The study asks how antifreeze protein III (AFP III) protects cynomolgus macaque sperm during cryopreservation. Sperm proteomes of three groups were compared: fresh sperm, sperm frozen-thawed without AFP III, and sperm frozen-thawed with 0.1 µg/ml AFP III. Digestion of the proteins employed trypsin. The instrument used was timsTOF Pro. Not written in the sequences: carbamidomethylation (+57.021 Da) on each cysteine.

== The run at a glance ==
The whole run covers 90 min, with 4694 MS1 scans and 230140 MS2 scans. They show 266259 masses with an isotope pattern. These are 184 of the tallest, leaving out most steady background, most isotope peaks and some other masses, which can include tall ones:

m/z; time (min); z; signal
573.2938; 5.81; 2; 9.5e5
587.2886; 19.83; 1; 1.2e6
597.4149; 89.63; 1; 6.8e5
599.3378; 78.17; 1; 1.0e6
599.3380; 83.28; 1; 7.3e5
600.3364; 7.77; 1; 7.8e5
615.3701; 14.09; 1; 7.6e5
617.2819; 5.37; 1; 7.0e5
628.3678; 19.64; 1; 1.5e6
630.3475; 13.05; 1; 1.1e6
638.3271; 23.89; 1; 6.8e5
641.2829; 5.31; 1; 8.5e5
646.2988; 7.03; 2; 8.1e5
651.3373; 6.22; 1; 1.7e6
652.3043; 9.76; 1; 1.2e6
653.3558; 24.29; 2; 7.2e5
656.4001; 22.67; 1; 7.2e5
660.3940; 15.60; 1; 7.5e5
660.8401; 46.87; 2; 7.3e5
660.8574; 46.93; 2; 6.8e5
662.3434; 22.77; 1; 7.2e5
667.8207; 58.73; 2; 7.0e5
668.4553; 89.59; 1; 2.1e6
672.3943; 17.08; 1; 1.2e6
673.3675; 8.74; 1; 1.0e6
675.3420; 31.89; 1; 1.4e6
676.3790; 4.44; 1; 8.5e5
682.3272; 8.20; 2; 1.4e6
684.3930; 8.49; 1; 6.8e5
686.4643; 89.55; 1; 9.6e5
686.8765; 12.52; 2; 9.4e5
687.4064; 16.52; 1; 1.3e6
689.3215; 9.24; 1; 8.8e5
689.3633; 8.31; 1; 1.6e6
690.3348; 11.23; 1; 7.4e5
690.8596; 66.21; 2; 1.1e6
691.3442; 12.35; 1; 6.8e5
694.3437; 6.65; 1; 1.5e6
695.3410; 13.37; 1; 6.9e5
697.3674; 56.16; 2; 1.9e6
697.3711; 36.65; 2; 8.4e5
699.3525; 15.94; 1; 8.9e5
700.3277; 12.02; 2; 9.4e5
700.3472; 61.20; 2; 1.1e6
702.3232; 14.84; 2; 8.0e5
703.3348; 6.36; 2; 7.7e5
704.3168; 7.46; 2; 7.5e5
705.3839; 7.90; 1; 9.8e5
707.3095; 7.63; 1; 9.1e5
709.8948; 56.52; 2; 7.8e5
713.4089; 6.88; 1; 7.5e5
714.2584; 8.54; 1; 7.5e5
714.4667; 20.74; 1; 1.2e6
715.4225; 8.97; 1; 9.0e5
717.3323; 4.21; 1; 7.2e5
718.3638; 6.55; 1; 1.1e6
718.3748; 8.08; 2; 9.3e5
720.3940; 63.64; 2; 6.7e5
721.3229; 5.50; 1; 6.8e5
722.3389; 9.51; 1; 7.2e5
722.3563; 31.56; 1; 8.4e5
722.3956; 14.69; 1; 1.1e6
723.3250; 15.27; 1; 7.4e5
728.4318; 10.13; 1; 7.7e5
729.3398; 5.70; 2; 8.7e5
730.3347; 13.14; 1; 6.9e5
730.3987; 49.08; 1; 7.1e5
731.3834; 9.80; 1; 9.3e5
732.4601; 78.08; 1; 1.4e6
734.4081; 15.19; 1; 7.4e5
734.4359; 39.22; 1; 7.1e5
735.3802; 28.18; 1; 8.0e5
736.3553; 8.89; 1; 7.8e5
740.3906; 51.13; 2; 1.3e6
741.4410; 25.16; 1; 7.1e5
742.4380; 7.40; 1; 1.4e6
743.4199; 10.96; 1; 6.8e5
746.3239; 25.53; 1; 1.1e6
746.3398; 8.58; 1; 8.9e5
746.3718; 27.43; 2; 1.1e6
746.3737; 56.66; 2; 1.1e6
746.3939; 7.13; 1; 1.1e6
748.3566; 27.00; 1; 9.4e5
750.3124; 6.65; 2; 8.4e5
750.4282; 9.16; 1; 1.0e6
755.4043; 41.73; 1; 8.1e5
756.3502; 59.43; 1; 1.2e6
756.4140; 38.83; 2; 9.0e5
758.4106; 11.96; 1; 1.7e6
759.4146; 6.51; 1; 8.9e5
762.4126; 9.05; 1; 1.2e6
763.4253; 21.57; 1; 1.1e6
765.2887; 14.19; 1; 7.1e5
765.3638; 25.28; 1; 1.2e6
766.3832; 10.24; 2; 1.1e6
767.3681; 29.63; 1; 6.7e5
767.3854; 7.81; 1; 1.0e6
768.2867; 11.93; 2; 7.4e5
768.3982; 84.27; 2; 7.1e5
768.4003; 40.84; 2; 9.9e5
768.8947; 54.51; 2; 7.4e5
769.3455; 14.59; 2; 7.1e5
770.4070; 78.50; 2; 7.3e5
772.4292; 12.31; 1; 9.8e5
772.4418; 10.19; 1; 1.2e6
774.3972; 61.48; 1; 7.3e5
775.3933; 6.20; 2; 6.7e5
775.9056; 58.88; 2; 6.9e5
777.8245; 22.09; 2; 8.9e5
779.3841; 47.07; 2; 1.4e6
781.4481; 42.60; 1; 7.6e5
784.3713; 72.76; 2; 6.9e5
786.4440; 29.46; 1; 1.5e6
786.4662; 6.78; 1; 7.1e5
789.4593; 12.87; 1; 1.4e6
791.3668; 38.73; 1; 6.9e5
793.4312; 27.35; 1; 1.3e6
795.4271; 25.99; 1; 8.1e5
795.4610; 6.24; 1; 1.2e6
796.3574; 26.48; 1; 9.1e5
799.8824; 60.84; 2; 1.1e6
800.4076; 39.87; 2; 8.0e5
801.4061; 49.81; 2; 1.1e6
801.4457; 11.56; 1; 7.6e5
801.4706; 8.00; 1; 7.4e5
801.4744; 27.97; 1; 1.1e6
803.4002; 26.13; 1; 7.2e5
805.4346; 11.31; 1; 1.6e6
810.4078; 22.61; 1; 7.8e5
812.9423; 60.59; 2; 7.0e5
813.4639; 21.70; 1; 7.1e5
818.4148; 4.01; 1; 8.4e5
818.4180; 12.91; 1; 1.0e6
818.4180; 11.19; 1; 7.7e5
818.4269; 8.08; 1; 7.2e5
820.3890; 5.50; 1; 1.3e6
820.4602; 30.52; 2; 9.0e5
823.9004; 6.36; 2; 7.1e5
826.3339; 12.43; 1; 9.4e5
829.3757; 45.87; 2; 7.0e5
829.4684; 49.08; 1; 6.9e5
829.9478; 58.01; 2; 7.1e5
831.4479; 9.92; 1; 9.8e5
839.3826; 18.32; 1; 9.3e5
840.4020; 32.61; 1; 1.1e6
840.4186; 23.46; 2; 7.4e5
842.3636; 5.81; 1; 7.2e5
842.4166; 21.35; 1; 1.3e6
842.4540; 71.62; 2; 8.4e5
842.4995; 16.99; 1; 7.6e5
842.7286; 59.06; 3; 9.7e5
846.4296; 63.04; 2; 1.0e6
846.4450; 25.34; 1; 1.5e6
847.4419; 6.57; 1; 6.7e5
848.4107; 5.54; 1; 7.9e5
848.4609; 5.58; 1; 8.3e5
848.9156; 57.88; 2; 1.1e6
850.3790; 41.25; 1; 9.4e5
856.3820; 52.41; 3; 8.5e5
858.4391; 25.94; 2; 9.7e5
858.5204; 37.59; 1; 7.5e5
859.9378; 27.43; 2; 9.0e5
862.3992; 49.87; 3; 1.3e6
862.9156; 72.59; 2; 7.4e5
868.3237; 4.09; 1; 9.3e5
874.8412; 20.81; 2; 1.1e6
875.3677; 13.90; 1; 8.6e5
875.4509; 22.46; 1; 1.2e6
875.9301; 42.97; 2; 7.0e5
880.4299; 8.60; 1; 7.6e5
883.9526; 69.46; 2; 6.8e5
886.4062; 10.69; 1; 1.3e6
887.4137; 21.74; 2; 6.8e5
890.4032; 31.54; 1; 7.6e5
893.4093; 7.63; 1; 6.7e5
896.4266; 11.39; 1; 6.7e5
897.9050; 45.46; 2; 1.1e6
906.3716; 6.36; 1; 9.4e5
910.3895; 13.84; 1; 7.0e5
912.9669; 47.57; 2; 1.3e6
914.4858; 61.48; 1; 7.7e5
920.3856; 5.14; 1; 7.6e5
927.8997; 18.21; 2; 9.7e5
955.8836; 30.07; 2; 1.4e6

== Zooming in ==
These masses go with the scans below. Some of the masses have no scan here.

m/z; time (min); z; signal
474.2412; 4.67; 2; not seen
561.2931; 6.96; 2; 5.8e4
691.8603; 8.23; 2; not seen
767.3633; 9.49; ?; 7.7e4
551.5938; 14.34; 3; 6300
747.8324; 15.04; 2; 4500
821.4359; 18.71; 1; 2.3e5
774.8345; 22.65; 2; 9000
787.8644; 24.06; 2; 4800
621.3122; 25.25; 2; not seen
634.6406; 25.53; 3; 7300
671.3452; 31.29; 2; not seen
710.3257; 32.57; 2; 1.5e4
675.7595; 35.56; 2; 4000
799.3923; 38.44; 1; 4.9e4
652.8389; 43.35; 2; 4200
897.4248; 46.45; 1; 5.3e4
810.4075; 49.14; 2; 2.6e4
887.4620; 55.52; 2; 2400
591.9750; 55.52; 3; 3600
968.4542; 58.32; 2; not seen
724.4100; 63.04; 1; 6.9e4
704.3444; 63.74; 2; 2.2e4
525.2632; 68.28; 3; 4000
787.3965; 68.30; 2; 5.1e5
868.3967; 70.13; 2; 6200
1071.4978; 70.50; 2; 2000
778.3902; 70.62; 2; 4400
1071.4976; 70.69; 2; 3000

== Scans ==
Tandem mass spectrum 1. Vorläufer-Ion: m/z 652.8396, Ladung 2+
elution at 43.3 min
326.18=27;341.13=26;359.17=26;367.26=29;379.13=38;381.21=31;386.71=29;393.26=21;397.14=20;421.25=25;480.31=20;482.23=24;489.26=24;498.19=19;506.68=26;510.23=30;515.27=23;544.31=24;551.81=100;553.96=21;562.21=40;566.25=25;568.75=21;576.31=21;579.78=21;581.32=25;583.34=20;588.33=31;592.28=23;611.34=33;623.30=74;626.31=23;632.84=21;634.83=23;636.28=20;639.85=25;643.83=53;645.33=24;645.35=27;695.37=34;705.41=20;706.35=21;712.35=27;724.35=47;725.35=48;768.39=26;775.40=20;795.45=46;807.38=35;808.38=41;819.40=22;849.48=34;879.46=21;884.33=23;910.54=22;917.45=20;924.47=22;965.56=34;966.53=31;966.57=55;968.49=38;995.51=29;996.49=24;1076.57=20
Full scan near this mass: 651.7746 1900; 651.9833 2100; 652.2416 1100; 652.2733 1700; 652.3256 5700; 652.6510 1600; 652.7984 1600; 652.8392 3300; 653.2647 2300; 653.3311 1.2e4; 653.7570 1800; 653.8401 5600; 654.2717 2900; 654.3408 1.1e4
Interpreted peaks: 379.13 [b4-H2O] | 381.21 [y3] | 397.14 [b4] | 421.25 [internal HGLL] | 482.23 [a5] | 489.26 [b10-H2O^2+] | 510.23 [b5] | 551.81 [y10^2+] | 579.78 [b11^2+] | 581.32 [y5] | 623.30 [b6] | 643.83 [p-H2O^2+] | 706.35 [b7-H2O] | 724.35 [b7] | 795.45 [y7] | 807.38 [b8-H2O] | 924.47 [b9] | 965.56 [y9] | 995.51 [b10]
Assignment: SDHGLLTTVAYK (confidence 99%)

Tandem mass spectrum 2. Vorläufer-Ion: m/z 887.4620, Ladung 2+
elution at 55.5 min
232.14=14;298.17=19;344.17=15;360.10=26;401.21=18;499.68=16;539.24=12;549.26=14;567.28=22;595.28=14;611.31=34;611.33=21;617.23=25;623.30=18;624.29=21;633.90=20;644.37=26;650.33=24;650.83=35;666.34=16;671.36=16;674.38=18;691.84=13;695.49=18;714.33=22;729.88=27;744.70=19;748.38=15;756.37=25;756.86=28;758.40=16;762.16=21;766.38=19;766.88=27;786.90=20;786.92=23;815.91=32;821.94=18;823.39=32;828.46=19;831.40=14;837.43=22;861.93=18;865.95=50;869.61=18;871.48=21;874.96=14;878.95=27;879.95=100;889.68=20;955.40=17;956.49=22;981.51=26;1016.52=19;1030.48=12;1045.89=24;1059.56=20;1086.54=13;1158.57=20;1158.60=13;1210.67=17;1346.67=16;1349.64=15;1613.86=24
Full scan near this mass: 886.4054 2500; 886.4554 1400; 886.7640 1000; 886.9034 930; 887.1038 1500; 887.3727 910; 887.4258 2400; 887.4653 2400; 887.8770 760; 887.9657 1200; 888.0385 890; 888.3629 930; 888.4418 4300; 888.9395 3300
Interpreted peaks: 232.14 [y2] | 298.17 [b3-H2O] | 611.33 [y5] | 650.83 [b10^2+] | 729.88 [y11^2+] | 758.40 [y6] | 871.48 [y7] | 878.95 [p-NH3^2+] | 1158.60 [y9]
Assignment: TTLEK[Carbamyl]TWLFHEIGR (confidence 40%)

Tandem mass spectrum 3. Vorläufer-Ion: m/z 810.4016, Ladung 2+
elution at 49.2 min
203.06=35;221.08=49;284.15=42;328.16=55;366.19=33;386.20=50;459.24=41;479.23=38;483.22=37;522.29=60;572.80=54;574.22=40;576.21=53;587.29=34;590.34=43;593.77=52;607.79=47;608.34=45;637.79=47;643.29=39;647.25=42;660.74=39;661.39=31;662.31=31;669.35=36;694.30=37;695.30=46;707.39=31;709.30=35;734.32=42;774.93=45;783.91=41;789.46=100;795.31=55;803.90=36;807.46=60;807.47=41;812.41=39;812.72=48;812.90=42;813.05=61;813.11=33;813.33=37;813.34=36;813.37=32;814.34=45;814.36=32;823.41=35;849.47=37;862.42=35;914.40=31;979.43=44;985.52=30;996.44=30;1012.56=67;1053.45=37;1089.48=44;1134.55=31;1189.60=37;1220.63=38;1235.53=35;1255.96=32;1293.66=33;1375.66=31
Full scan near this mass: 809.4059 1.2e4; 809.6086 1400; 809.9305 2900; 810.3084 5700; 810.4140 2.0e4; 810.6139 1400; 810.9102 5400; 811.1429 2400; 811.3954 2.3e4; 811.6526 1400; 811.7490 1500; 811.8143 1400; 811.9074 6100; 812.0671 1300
Interpreted peaks: 221.08 [y2] | 789.46 [b8-H2O] | 807.47 [b8] | 813.34 [y7] | 996.44 [y9-NH3]
Assignment: VHSAVITVPAYFNDS (confidence 40%)

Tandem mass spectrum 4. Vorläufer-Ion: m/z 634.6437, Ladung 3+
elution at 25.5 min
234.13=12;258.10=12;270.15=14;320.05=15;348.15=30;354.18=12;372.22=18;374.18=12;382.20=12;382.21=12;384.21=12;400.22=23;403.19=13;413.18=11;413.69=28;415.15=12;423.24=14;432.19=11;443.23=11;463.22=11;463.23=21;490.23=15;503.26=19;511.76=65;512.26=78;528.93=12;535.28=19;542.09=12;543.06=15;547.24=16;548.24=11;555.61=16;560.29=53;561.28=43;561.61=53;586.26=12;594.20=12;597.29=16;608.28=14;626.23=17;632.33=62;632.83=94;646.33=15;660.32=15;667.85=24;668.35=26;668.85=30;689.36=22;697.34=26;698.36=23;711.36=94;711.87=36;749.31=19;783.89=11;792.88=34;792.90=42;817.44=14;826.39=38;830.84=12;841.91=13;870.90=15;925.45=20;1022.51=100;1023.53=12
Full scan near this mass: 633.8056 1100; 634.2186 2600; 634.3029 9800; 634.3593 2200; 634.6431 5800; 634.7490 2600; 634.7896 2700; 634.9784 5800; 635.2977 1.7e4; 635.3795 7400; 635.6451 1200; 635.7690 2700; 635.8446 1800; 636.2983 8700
Interpreted peaks: 348.15 [internal PYS] | 413.69 [y6^2+] | 463.23 [y7^2+] | 503.26 [y8-NH3^2+] | 511.76 [y8^2+] | 512.26 [y8^2+ 13C] | 528.93 [y14^3+] | 560.29 [y4] | 561.28 [y15^3+] | 561.61 [y15^3+ 13C] | 632.33 [y11^2+] | 632.83 [y11^2+ 13C] | 667.85 [y12^2+] | 668.35 [y12^2+ 13C] | 697.34 [y5] | 711.36 [y13^2+] | 749.31 [b8-H2O] | 783.89 [y14-H2O^2+] | 792.90 [y14^2+] | 826.39 [y6] | 925.45 [y7] | 1022.51 [y8]
Assignment: YGPYSAAGLPVEHHTFR (confidence 99%)

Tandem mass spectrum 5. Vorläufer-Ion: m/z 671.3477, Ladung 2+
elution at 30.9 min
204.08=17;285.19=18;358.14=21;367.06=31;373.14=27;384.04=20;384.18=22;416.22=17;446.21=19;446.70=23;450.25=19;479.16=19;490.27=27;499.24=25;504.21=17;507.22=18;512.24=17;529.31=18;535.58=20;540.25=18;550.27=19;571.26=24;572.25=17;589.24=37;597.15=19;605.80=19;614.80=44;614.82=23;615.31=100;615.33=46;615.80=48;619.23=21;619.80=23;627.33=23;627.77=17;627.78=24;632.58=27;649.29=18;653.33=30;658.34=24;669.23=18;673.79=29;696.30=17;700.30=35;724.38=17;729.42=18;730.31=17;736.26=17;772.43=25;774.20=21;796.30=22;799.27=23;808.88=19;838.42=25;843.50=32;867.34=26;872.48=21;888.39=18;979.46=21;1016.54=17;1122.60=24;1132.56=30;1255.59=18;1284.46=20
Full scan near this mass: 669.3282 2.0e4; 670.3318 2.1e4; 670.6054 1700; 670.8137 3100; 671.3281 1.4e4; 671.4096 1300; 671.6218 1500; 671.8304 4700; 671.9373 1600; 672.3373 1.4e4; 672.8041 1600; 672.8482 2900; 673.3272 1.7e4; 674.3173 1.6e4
Interpreted peaks: 416.22 [y4] | 529.31 [y5] | 571.26 [b6] | 605.80 [y12-H2O^2+] | 614.82 [y12^2+] | 658.34 [y6] | 872.48 [y8] | 1016.54 [y10]
Assignment: LPDGSTIEIGPSR (confidence 90%)

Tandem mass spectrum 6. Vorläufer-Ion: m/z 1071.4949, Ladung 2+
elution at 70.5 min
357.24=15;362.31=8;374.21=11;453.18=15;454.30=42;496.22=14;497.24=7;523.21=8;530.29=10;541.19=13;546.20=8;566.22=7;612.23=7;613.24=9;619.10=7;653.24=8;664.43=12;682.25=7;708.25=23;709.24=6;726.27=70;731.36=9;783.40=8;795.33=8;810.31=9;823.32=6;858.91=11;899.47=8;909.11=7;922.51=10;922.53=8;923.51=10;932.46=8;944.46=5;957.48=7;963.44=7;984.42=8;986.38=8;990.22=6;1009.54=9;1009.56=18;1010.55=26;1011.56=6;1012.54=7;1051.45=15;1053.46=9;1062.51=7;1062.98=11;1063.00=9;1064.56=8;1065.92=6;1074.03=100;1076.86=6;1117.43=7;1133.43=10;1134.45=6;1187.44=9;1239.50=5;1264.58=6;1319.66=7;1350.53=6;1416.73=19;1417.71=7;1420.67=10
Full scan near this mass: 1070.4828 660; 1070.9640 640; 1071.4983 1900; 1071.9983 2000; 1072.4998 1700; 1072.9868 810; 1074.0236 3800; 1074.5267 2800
Interpreted peaks: 357.24 [y3] | 454.30 [y4] | 541.19 [b4] | 612.23 [b5] | 664.43 [y6] | 708.25 [b6-H2O] | 709.24 [b6-NH3] | 726.27 [b6] | 795.33 [a7] | 823.32 [b7] | 858.91 [y15^2+] | 922.53 [y8] | 932.46 [y16^2+] | 986.38 [b8] | 1009.56 [y9] | 1062.51 [p-H2O^2+] | 1063.00 [p-NH3^2+] | 1133.43 [b9] | 1319.66 [y11] | 1416.73 [y12]
Assignment: DYFDANPYFSEEPLPPIK (confidence 99%)

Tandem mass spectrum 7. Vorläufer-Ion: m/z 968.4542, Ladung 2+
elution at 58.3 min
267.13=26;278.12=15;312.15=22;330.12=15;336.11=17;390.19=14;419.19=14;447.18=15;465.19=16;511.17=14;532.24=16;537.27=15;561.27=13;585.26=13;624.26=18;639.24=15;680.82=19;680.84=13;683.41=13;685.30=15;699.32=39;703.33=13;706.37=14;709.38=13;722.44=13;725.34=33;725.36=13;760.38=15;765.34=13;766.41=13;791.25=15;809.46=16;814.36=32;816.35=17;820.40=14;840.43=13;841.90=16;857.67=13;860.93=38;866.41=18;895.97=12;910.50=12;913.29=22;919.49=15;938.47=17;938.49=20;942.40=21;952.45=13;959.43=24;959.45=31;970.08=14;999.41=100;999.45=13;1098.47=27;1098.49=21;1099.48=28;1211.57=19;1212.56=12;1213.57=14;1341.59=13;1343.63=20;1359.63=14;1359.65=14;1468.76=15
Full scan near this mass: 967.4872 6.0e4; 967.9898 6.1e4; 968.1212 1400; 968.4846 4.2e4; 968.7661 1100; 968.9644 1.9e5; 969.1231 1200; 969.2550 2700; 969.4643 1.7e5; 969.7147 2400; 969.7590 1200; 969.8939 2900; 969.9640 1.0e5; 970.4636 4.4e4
Interpreted peaks: 447.18 [b4-H2O] | 465.19 [b4] | 699.32 [y5] | 725.36 [b6] | 814.36 [y6] | 820.40 [b7-H2O] | 919.49 [b8-H2O] | 942.40 [y7] | 959.45 [p-H2O^2+] | 999.41 [y8] | 1098.49 [y9] | 1211.57 [y10] | 1341.59 [y11-NH3]
Assignment: ESTFLFLVGQDDHNWK (confidence 90%)

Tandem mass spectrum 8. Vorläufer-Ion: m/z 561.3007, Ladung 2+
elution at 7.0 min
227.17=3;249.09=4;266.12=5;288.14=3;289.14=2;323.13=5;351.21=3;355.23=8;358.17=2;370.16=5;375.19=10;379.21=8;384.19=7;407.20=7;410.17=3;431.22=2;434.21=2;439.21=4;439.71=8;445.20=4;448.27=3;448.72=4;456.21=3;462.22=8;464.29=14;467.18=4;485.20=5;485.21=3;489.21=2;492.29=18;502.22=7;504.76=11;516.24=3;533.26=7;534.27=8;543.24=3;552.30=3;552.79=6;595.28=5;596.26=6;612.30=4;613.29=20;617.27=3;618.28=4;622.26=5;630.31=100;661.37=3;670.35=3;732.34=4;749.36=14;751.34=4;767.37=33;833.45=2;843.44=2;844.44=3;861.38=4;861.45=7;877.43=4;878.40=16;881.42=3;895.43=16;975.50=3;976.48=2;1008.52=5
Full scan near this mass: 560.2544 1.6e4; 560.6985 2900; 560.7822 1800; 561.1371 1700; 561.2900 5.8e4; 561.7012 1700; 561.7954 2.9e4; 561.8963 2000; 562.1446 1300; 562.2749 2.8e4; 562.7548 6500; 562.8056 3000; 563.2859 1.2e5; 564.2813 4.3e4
Interpreted peaks: 227.17 [b2] | 355.23 [b3] | 358.17 [y3-NH3] | 375.19 [y3] | 379.21 [internal LQH] | 384.19 [y7^2+] | 434.21 [internal QHPA] | 439.21 [y8-H2O^2+] | 445.20 [y4-NH3] | 462.22 [y4] | 464.29 [a4] | 492.29 [b4] | 504.76 [y9^2+] | 516.24 [y5-NH3] | 533.26 [y5] | 552.30 [p-H2O^2+] | 552.79 [p-NH3^2+] | 612.30 [y6-H2O] | 613.29 [y6-NH3] | 630.31 [y6] | 749.36 [y7-H2O] | 767.37 [y7] | 833.45 [a8] | 843.44 [b8-H2O] | 844.44 [b8-H2O 13C] | 861.45 [b8] | 877.43 [y8-H2O] | 878.40 [y8-NH3] | 895.43 [y8] | 975.50 [b9] | 1008.52 [y9]
Assignment: ILQHPASNNK (confidence 99%)

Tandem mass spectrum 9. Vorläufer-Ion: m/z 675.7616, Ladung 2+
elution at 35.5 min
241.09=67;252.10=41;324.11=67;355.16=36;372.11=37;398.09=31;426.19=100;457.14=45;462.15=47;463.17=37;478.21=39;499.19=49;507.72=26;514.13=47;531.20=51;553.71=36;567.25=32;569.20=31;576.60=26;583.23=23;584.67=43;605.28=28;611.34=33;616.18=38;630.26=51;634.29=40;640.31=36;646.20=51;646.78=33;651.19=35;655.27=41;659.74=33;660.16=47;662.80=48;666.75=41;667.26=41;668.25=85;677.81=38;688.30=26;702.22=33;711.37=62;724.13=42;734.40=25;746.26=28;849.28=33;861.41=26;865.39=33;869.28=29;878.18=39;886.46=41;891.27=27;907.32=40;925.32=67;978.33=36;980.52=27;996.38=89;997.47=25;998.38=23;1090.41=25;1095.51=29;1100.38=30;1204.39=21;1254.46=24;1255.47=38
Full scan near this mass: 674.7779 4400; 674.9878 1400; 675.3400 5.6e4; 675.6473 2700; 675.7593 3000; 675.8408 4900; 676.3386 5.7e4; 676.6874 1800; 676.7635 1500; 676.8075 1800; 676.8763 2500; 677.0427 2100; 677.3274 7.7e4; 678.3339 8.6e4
Interpreted peaks: none made
Assignment: no confident match

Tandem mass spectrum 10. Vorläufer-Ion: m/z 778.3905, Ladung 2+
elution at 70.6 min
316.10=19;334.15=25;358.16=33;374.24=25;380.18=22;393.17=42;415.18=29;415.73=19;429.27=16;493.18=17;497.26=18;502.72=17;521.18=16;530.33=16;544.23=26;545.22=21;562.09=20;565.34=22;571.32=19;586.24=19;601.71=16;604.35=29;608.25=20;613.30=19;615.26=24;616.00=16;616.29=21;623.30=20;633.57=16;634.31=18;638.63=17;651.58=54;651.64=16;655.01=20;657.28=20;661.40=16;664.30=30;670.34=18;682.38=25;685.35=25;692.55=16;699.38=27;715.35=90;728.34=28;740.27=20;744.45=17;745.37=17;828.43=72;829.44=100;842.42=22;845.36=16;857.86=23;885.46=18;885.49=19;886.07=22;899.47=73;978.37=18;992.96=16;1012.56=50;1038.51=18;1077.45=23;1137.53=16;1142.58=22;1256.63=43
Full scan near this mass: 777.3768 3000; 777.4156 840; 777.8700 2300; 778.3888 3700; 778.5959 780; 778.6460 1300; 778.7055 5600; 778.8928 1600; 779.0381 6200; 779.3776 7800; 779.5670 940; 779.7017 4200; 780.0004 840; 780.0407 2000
Interpreted peaks: 358.16 [internal DEL] | 415.18 [b4] | 544.23 [b5] | 571.32 [y11^2+] | 616.29 [y6] | 715.35 [y7] | 728.34 [b7] | 828.43 [y8] | 899.47 [y9] | 1012.56 [y10] | 1256.63 [y12]
Assignment: DLADELALVDVAS[Dehydrated]DK (confidence 30%); else DLADELALVDVASD[Dehydrated]K (confidence 30%); else DLADELALVD[Dehydrated]VASDK (confidence 25%)
Positional isomers that this scan does not fully resolve.

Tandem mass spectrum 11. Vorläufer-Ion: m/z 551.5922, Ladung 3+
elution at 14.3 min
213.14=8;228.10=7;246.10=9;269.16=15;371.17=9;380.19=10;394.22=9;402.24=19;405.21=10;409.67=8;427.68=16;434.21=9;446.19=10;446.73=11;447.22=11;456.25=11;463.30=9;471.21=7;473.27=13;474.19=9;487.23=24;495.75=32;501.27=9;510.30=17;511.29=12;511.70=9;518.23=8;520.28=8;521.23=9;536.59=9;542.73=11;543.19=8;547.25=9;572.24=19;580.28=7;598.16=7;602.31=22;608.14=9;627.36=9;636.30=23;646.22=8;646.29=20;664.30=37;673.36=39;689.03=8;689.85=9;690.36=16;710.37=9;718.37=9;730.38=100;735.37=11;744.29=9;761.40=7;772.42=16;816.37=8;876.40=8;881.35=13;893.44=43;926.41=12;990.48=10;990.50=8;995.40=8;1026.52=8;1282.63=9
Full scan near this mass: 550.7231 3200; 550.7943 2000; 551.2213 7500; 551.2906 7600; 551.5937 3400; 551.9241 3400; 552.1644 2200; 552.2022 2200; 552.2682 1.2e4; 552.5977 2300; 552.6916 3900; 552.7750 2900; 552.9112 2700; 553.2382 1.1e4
Interpreted peaks: 269.16 [y2] | 380.19 [y3-NH3] | 446.73 [y7-NH3^2+] | 510.30 [y4] | 572.24 [b10^2+] | 673.36 [y5] | 689.85 [y11^2+] | 718.37 [y12^2+] | 744.29 [b7] | 772.42 [y6] | 881.35 [b8]
Assignment: GCGPEKDHVYLQLH (confidence 99%)

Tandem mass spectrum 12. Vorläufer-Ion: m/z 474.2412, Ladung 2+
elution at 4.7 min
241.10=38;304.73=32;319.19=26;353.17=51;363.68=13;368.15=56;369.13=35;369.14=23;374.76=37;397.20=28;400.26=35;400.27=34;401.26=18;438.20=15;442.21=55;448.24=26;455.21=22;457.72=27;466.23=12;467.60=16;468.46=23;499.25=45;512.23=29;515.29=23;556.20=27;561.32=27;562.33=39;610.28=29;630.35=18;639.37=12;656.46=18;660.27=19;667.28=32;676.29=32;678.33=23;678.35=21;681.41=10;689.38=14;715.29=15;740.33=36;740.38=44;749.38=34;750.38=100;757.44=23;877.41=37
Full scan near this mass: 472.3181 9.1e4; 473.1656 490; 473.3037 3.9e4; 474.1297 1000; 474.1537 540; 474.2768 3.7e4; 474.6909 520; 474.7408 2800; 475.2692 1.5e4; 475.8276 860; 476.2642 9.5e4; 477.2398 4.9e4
Interpreted peaks: 319.19 [y3] | 369.14 [b3-NH3] | 448.24 [y4] | 499.25 [b4] | 561.32 [y5] | 610.28 [b5-H2O] | 689.38 [y6]
Assignment: QEQLETAK isolated at M+1 (confidence 80%)

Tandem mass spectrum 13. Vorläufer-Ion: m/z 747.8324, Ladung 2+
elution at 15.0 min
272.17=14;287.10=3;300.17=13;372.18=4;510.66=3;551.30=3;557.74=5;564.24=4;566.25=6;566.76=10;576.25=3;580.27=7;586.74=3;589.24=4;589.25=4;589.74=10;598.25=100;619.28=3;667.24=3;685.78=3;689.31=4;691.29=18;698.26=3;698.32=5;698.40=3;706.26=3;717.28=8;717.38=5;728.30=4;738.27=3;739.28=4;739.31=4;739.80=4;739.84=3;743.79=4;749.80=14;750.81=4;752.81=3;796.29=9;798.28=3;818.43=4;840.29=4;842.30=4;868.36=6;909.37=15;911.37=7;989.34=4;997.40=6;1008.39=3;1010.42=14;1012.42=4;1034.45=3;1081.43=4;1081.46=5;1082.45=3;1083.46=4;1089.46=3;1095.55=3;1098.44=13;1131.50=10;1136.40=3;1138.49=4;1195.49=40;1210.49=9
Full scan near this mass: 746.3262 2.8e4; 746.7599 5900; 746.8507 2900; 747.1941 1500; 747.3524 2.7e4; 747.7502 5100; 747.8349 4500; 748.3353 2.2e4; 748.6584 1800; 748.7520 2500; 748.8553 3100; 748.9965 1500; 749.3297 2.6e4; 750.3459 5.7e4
Interpreted peaks: 272.17 [a2] | 300.17 [b2] | 566.25 [y10-CH4SO^2+] | 580.27 [y5] | 589.25 [y10-H2O^2+] | 589.74 [y10-NH3^2+] | 598.25 [y10^2+] | 691.29 [y11^2+] | 717.28 [internal PTECQT] | 739.31 [p-NH3^2+] | 868.36 [y7] | 997.40 [y8] | 1034.45 [y9-CH4SO] | 1081.43 [y9-NH3] | 1098.44 [y9] | 1131.50 [y10-CH4SO] | 1195.49 [y10]
Assignment: IWPTECQTGQM[Oxidation]K (confidence 99%)

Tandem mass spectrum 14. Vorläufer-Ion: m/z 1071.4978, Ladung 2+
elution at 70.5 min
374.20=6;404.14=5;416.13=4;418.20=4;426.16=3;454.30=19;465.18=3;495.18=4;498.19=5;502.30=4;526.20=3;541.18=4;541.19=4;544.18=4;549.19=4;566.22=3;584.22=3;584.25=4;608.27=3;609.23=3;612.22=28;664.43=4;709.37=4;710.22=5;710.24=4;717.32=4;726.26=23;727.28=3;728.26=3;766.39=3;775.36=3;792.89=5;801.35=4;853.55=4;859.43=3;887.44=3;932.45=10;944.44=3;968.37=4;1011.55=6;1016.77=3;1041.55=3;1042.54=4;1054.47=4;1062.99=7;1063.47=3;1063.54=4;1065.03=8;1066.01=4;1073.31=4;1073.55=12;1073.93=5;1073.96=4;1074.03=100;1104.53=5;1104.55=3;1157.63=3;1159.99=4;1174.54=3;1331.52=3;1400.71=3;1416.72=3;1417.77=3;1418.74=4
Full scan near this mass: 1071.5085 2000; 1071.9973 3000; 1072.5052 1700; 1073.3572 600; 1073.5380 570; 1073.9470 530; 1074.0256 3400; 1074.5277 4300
Same precursor as scan 6 and at about the same time. Shared peaks include that scan's b4, b5, b6, y4, y6, y12 and y16^2+.
Interpreted peaks: 426.16 [b3] | 454.30 [y4] | 541.19 [b4] | 612.22 [b5] | 664.43 [y6] | 726.26 [b6] | 792.89 [y14-NH3^2+] | 932.45 [y16^2+] | 968.37 [b8-H2O] | 1062.99 [p-NH3^2+] | 1331.52 [b11-H2O] | 1416.72 [y12]
Assignment: DYFDANPYFSEEPLPPIK (confidence 90%)

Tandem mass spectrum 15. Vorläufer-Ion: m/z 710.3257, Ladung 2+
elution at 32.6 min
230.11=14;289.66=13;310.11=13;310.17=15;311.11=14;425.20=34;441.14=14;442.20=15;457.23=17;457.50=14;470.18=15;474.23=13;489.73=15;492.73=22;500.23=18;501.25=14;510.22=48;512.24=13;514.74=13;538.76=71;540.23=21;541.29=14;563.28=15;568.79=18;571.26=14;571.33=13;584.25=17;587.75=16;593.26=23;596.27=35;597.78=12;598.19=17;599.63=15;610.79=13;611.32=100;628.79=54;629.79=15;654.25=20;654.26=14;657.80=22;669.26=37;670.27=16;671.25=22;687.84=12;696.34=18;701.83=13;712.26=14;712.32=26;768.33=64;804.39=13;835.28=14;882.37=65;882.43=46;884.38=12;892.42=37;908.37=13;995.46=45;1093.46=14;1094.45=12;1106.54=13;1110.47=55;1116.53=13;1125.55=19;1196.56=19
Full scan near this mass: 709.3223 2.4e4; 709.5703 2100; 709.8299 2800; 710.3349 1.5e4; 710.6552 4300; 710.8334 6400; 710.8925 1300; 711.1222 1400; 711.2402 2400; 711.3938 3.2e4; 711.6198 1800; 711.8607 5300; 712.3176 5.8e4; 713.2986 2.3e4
Interpreted peaks: 310.11 [internal DGH] | 310.17 [y2] | 425.20 [y3] | 538.76 [y9^2+] | 587.75 [y10-NH3^2+] | 596.27 [y10^2+] | 610.79 [b11-H2O^2+] | 669.26 [b6] | 768.33 [b7] | 882.37 [b8] | 882.43 [y7] | 995.46 [b9] | 1093.46 [b10-NH3] | 1110.47 [b10]
Assignment: DIDGHMVNLDKY (confidence 99%)

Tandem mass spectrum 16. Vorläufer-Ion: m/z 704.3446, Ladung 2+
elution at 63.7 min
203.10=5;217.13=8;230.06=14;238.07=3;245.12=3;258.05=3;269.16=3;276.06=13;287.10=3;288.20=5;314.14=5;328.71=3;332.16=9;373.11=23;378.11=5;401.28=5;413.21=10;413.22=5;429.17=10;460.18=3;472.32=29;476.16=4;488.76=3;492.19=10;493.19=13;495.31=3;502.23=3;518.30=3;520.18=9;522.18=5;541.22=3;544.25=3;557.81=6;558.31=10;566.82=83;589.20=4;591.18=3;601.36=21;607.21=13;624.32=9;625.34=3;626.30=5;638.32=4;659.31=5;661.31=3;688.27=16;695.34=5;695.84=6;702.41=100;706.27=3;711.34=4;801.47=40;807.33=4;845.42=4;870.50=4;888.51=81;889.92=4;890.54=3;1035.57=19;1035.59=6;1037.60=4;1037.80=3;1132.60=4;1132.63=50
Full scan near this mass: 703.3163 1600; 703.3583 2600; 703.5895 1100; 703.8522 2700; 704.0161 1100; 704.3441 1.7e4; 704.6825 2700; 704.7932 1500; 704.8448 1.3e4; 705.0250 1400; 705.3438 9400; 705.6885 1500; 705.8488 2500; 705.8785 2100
Interpreted peaks: 258.05 [b2-H2O] | 276.06 [b2] | 288.20 [y2] | 332.16 [internal PFS] | 373.11 [b3] | 401.28 [y3] | 472.32 [y4] | 518.30 [y9^2+] | 520.18 [b4] | 557.81 [y10-H2O^2+] | 566.82 [y10^2+] | 589.20 [b5-H2O] | 601.36 [y5] | 607.21 [b5] | 624.32 [y11^2+] | 661.31 [internal PFSVTE] | 688.27 [b6-H2O] | 695.34 [p-H2O^2+] | 695.84 [p-NH3^2+] | 702.41 [y6] | 706.27 [b6] | 801.47 [y7] | 807.33 [b7] | 870.50 [y8-H2O] | 888.51 [y8] | 1035.59 [y9] | 1132.63 [y10]
Assignment: CDPFSVTEALIR (confidence 99%)

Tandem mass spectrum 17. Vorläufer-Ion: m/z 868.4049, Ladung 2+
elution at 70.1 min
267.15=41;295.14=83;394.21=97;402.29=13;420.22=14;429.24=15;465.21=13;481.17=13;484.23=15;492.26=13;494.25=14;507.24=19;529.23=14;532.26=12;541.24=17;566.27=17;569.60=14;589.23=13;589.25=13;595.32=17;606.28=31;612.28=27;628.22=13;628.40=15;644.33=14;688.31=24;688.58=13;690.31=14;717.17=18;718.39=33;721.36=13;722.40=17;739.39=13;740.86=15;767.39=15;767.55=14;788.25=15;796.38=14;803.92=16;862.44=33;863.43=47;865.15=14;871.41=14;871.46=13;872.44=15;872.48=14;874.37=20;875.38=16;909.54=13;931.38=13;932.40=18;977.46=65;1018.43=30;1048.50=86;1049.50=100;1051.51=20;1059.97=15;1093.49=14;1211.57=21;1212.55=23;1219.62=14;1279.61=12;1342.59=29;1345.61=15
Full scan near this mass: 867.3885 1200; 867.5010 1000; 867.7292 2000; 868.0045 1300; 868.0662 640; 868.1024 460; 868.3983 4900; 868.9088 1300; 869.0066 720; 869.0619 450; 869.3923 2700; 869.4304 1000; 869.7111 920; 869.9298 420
Interpreted peaks: 267.15 [a2] | 295.14 [b2] | 394.21 [b3] | 507.24 [b4-H2O] | 606.28 [y11^2+] | 644.33 [y5-NH3] | 688.31 [b5] | 718.39 [y6] | 862.44 [y8] | 874.37 [b7] | 931.38 [b8] | 977.46 [y9] | 1018.43 [b9] | 1048.50 [y10] | 1049.50 [y10 13C] | 1211.57 [y11] | 1342.59 [y12]
Assignment: FFVMYADGSGMELLR (confidence 99%)

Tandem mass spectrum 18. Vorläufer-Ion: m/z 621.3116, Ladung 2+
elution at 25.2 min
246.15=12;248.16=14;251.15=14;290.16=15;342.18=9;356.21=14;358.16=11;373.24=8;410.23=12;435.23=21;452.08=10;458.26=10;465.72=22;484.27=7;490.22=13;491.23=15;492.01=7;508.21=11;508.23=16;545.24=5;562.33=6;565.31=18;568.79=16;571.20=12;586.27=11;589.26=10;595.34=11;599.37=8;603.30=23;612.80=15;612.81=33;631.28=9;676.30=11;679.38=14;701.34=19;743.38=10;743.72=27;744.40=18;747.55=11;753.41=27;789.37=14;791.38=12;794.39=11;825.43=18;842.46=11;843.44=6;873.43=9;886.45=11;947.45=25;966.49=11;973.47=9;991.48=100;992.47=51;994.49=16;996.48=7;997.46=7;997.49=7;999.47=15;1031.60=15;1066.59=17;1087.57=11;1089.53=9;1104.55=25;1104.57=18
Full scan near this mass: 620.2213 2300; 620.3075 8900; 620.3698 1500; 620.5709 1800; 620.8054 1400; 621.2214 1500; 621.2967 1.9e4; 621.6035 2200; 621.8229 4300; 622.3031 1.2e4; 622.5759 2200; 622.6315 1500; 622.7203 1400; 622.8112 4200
Interpreted peaks: 358.16 [internal LED] | 435.23 [b4-H2O] | 586.27 [y5-NH3] | 603.30 [y5] | 612.81 [p-NH3^2+] | 873.43 [y7-NH3] | 973.47 [y8-H2O] | 991.48 [y8] | 996.48 [b8] | 1104.57 [y9]
Assignment: HLTTWLEDAR (confidence 75%)

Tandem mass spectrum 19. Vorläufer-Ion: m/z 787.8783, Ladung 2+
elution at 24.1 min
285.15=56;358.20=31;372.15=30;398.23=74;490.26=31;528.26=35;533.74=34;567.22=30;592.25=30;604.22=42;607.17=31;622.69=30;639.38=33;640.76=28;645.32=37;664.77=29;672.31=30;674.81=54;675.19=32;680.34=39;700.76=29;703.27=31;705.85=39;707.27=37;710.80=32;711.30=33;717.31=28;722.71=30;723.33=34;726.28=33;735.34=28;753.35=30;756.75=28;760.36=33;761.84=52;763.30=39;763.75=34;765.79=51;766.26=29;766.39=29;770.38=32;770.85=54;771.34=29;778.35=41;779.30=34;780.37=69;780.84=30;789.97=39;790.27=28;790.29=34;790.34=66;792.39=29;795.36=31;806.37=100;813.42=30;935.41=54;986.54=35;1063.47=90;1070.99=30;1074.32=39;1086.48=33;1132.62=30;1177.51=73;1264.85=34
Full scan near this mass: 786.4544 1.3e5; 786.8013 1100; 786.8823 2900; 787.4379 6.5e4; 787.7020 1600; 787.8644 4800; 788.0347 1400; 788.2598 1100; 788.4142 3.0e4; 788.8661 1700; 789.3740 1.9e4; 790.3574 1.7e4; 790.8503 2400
Interpreted peaks: 358.20 [y3-H2O] | 398.23 [b4] | 490.26 [y4] | 735.34 [y6] | 806.37 [y7] | 935.41 [y8] | 1063.47 [y9] | 1177.51 [y10]
Assignment: INAVNQEAMNNTQK (confidence 90%)

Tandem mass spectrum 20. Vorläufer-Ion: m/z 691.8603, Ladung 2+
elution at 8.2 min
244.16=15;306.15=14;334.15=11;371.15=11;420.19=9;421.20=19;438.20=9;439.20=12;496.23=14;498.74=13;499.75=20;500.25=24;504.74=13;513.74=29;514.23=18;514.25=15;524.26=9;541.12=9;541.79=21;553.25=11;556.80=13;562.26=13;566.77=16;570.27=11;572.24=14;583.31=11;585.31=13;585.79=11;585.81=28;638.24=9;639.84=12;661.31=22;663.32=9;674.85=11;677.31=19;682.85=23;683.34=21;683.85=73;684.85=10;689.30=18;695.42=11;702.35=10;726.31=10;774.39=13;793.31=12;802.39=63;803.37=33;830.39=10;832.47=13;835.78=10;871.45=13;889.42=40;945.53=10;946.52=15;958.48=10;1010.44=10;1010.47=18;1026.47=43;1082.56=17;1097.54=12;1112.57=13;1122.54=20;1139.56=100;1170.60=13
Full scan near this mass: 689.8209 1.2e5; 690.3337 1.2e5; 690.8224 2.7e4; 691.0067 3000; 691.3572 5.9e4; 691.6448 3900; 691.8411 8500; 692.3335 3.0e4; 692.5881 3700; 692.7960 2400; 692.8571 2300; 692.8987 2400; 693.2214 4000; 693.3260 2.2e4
Interpreted peaks: 244.16 [y2] | 420.19 [b4-H2O] | 438.20 [b4] | 504.74 [b9-H2O^2+] | 513.74 [b9^2+] | 541.79 [y9^2+] | 585.31 [y10^2+] | 661.31 [a6] | 682.85 [p-H2O^2+] | 683.34 [p-NH3^2+] | 689.30 [b6] | 802.39 [b7] | 889.42 [b8] | 945.53 [y8] | 1026.47 [b9] | 1082.56 [y9] | 1122.54 [b10-NH3] | 1139.56 [b10]
Assignment: NVSHNHISHIPK (confidence 99%)

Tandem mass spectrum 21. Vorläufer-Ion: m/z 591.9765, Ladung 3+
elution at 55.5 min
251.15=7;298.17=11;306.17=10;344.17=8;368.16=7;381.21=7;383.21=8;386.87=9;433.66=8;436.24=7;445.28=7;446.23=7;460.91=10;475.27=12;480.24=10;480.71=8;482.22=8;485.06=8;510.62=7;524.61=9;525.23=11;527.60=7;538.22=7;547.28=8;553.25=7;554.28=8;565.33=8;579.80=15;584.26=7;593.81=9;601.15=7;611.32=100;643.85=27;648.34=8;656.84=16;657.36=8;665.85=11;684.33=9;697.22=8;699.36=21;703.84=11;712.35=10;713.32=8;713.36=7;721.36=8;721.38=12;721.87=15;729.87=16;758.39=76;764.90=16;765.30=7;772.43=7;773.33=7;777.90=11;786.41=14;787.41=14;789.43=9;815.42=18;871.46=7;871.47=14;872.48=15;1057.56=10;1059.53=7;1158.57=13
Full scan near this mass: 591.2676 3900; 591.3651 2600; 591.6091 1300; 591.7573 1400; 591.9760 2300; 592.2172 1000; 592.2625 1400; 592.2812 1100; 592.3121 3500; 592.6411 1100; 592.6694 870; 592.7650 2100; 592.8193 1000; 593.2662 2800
Interpreted peaks: 298.17 [b3-H2O] | 306.17 [y5^2+] | 436.24 [y7^2+] | 524.61 [y12^3+] | 579.80 [y9^2+] | 611.32 [y5] | 656.84 [y10-NH3^2+] | 699.36 [b6-H2O] | 721.36 [y11-NH3^2+] | 729.87 [y11^2+] | 758.39 [y6] | 777.90 [y12-NH3^2+] | 786.41 [y12^2+] | 871.47 [y7] | 872.48 [y7 13C] | 1057.56 [y8] | 1158.57 [y9]
Assignment: TTLEK[Carbamyl]TWLFHEIGR (confidence 65%)

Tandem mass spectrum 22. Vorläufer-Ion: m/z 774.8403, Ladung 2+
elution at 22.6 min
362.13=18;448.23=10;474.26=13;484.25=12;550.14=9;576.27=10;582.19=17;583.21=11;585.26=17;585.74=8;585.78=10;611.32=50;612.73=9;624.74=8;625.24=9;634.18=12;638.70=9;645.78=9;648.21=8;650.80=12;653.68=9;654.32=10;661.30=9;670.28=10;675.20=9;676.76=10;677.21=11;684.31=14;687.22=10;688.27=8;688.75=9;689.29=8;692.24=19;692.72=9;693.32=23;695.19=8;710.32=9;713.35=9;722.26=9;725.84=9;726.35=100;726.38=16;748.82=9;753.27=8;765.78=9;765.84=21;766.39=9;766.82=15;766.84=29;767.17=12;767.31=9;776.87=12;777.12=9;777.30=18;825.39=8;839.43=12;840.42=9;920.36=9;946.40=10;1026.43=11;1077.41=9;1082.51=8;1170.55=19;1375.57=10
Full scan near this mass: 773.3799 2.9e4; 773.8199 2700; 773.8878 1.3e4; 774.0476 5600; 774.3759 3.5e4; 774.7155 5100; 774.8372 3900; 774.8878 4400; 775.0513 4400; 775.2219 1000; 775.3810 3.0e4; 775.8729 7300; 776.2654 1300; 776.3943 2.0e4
Interpreted peaks: 362.13 [b3-H2O] | 474.26 [y4] | 484.25 [y8^2+] | 576.27 [y10-H2O^2+] | 582.19 [b5] | 585.26 [y10^2+] | 585.74 [b10-H2O^2+] | 611.32 [y5] | 684.31 [y12-H2O^2+] | 692.24 [b6-H2O] | 693.32 [y12^2+] | 726.35 [y6] | 765.84 [p-H2O^2+] | 839.43 [y7] | 920.36 [b8-H2O] | 1082.51 [y9]
Assignment: YSESDQIDHLADR (confidence 99%)

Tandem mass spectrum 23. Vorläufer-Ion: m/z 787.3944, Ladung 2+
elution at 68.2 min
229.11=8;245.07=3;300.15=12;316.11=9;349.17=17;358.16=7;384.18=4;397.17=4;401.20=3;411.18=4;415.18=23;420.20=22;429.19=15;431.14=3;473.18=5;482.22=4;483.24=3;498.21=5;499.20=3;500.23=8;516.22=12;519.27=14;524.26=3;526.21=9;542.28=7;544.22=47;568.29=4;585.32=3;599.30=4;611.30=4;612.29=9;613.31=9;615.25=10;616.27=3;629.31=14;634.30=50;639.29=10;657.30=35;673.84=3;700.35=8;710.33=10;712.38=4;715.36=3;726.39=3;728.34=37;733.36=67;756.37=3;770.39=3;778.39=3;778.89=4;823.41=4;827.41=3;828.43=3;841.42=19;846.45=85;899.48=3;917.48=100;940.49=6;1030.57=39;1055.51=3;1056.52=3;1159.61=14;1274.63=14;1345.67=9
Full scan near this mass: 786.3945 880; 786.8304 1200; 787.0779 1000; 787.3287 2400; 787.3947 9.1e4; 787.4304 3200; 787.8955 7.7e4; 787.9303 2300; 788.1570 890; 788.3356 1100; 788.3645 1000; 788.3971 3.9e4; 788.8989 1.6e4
Interpreted peaks: 229.11 [b2] | 245.07 [internal DE] | 300.15 [b3] | 316.11 [internal ADE] | 349.17 [y3] | 358.16 [internal DEL] | 397.17 [b4-H2O] | 415.18 [b4] | 420.20 [y4] | 429.19 [internal LADE] | 516.22 [a5] | 519.27 [y5] | 526.21 [b5-H2O] | 544.22 [b5] | 629.31 [y12-NH3^2+] | 634.30 [y6] | 639.29 [b6-H2O] | 657.30 [b6] | 700.35 [a7] | 710.33 [b7-H2O] | 715.36 [y7-H2O] | 728.34 [b7] | 733.36 [y7] | 778.39 [p-H2O^2+] | 778.89 [p-H2O^2+ 13C] | 823.41 [b8-H2O] | 828.43 [y8-H2O] | 841.42 [b8] | 846.45 [y8] | 899.48 [y9-H2O] | 917.48 [y9] | 940.49 [b9] | 1030.57 [y10] | 1055.51 [b10] | 1056.52 [b10 13C] | 1159.61 [y11] | 1274.63 [y12] | 1345.67 [y13]
Assignment: DLADELALVDVASDK (confidence 99%)

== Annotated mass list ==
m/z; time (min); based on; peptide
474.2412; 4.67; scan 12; QEQLETAK isolated at M+1 (uncertain)
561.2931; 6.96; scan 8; ILQHPASNNK
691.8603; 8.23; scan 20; NVSHNHISHIPK
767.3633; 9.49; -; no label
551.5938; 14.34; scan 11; GCGPEKDHVYLQLH
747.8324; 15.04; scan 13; IWPTECQTGQM[Oxidation]K
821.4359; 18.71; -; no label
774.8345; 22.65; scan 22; YSESDQIDHLADR
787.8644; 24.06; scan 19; INAVNQEAMNNTQK
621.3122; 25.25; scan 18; HLTTWLEDAR (uncertain)
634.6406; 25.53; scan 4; YGPYSAAGLPVEHHTFR
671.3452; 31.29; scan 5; LPDGSTIEIGPSR
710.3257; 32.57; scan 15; DIDGHMVNLDKY
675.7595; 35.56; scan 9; no label
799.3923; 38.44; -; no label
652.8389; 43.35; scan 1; SDHGLLTTVAYK
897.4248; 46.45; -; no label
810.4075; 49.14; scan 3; VHSAVITVPAYFNDS (only a guess)
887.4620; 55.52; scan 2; TTLEK[Carbamyl]TWLFHEIGR (only a guess)
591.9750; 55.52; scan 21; TTLEK[Carbamyl]TWLFHEIGR (uncertain)
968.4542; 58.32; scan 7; ESTFLFLVGQDDHNWK
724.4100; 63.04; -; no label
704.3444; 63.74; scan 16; CDPFSVTEALIR
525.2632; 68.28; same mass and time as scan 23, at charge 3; DLADELALVDVASDK
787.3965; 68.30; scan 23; DLADELALVDVASDK
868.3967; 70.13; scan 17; FFVMYADGSGMELLR
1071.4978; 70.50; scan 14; DYFDANPYFSEEPLPPIK
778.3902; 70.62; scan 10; DLADELALVDVAS[Dehydrated]DK (site uncertain)
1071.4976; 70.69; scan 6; DYFDANPYFSEEPLPPIK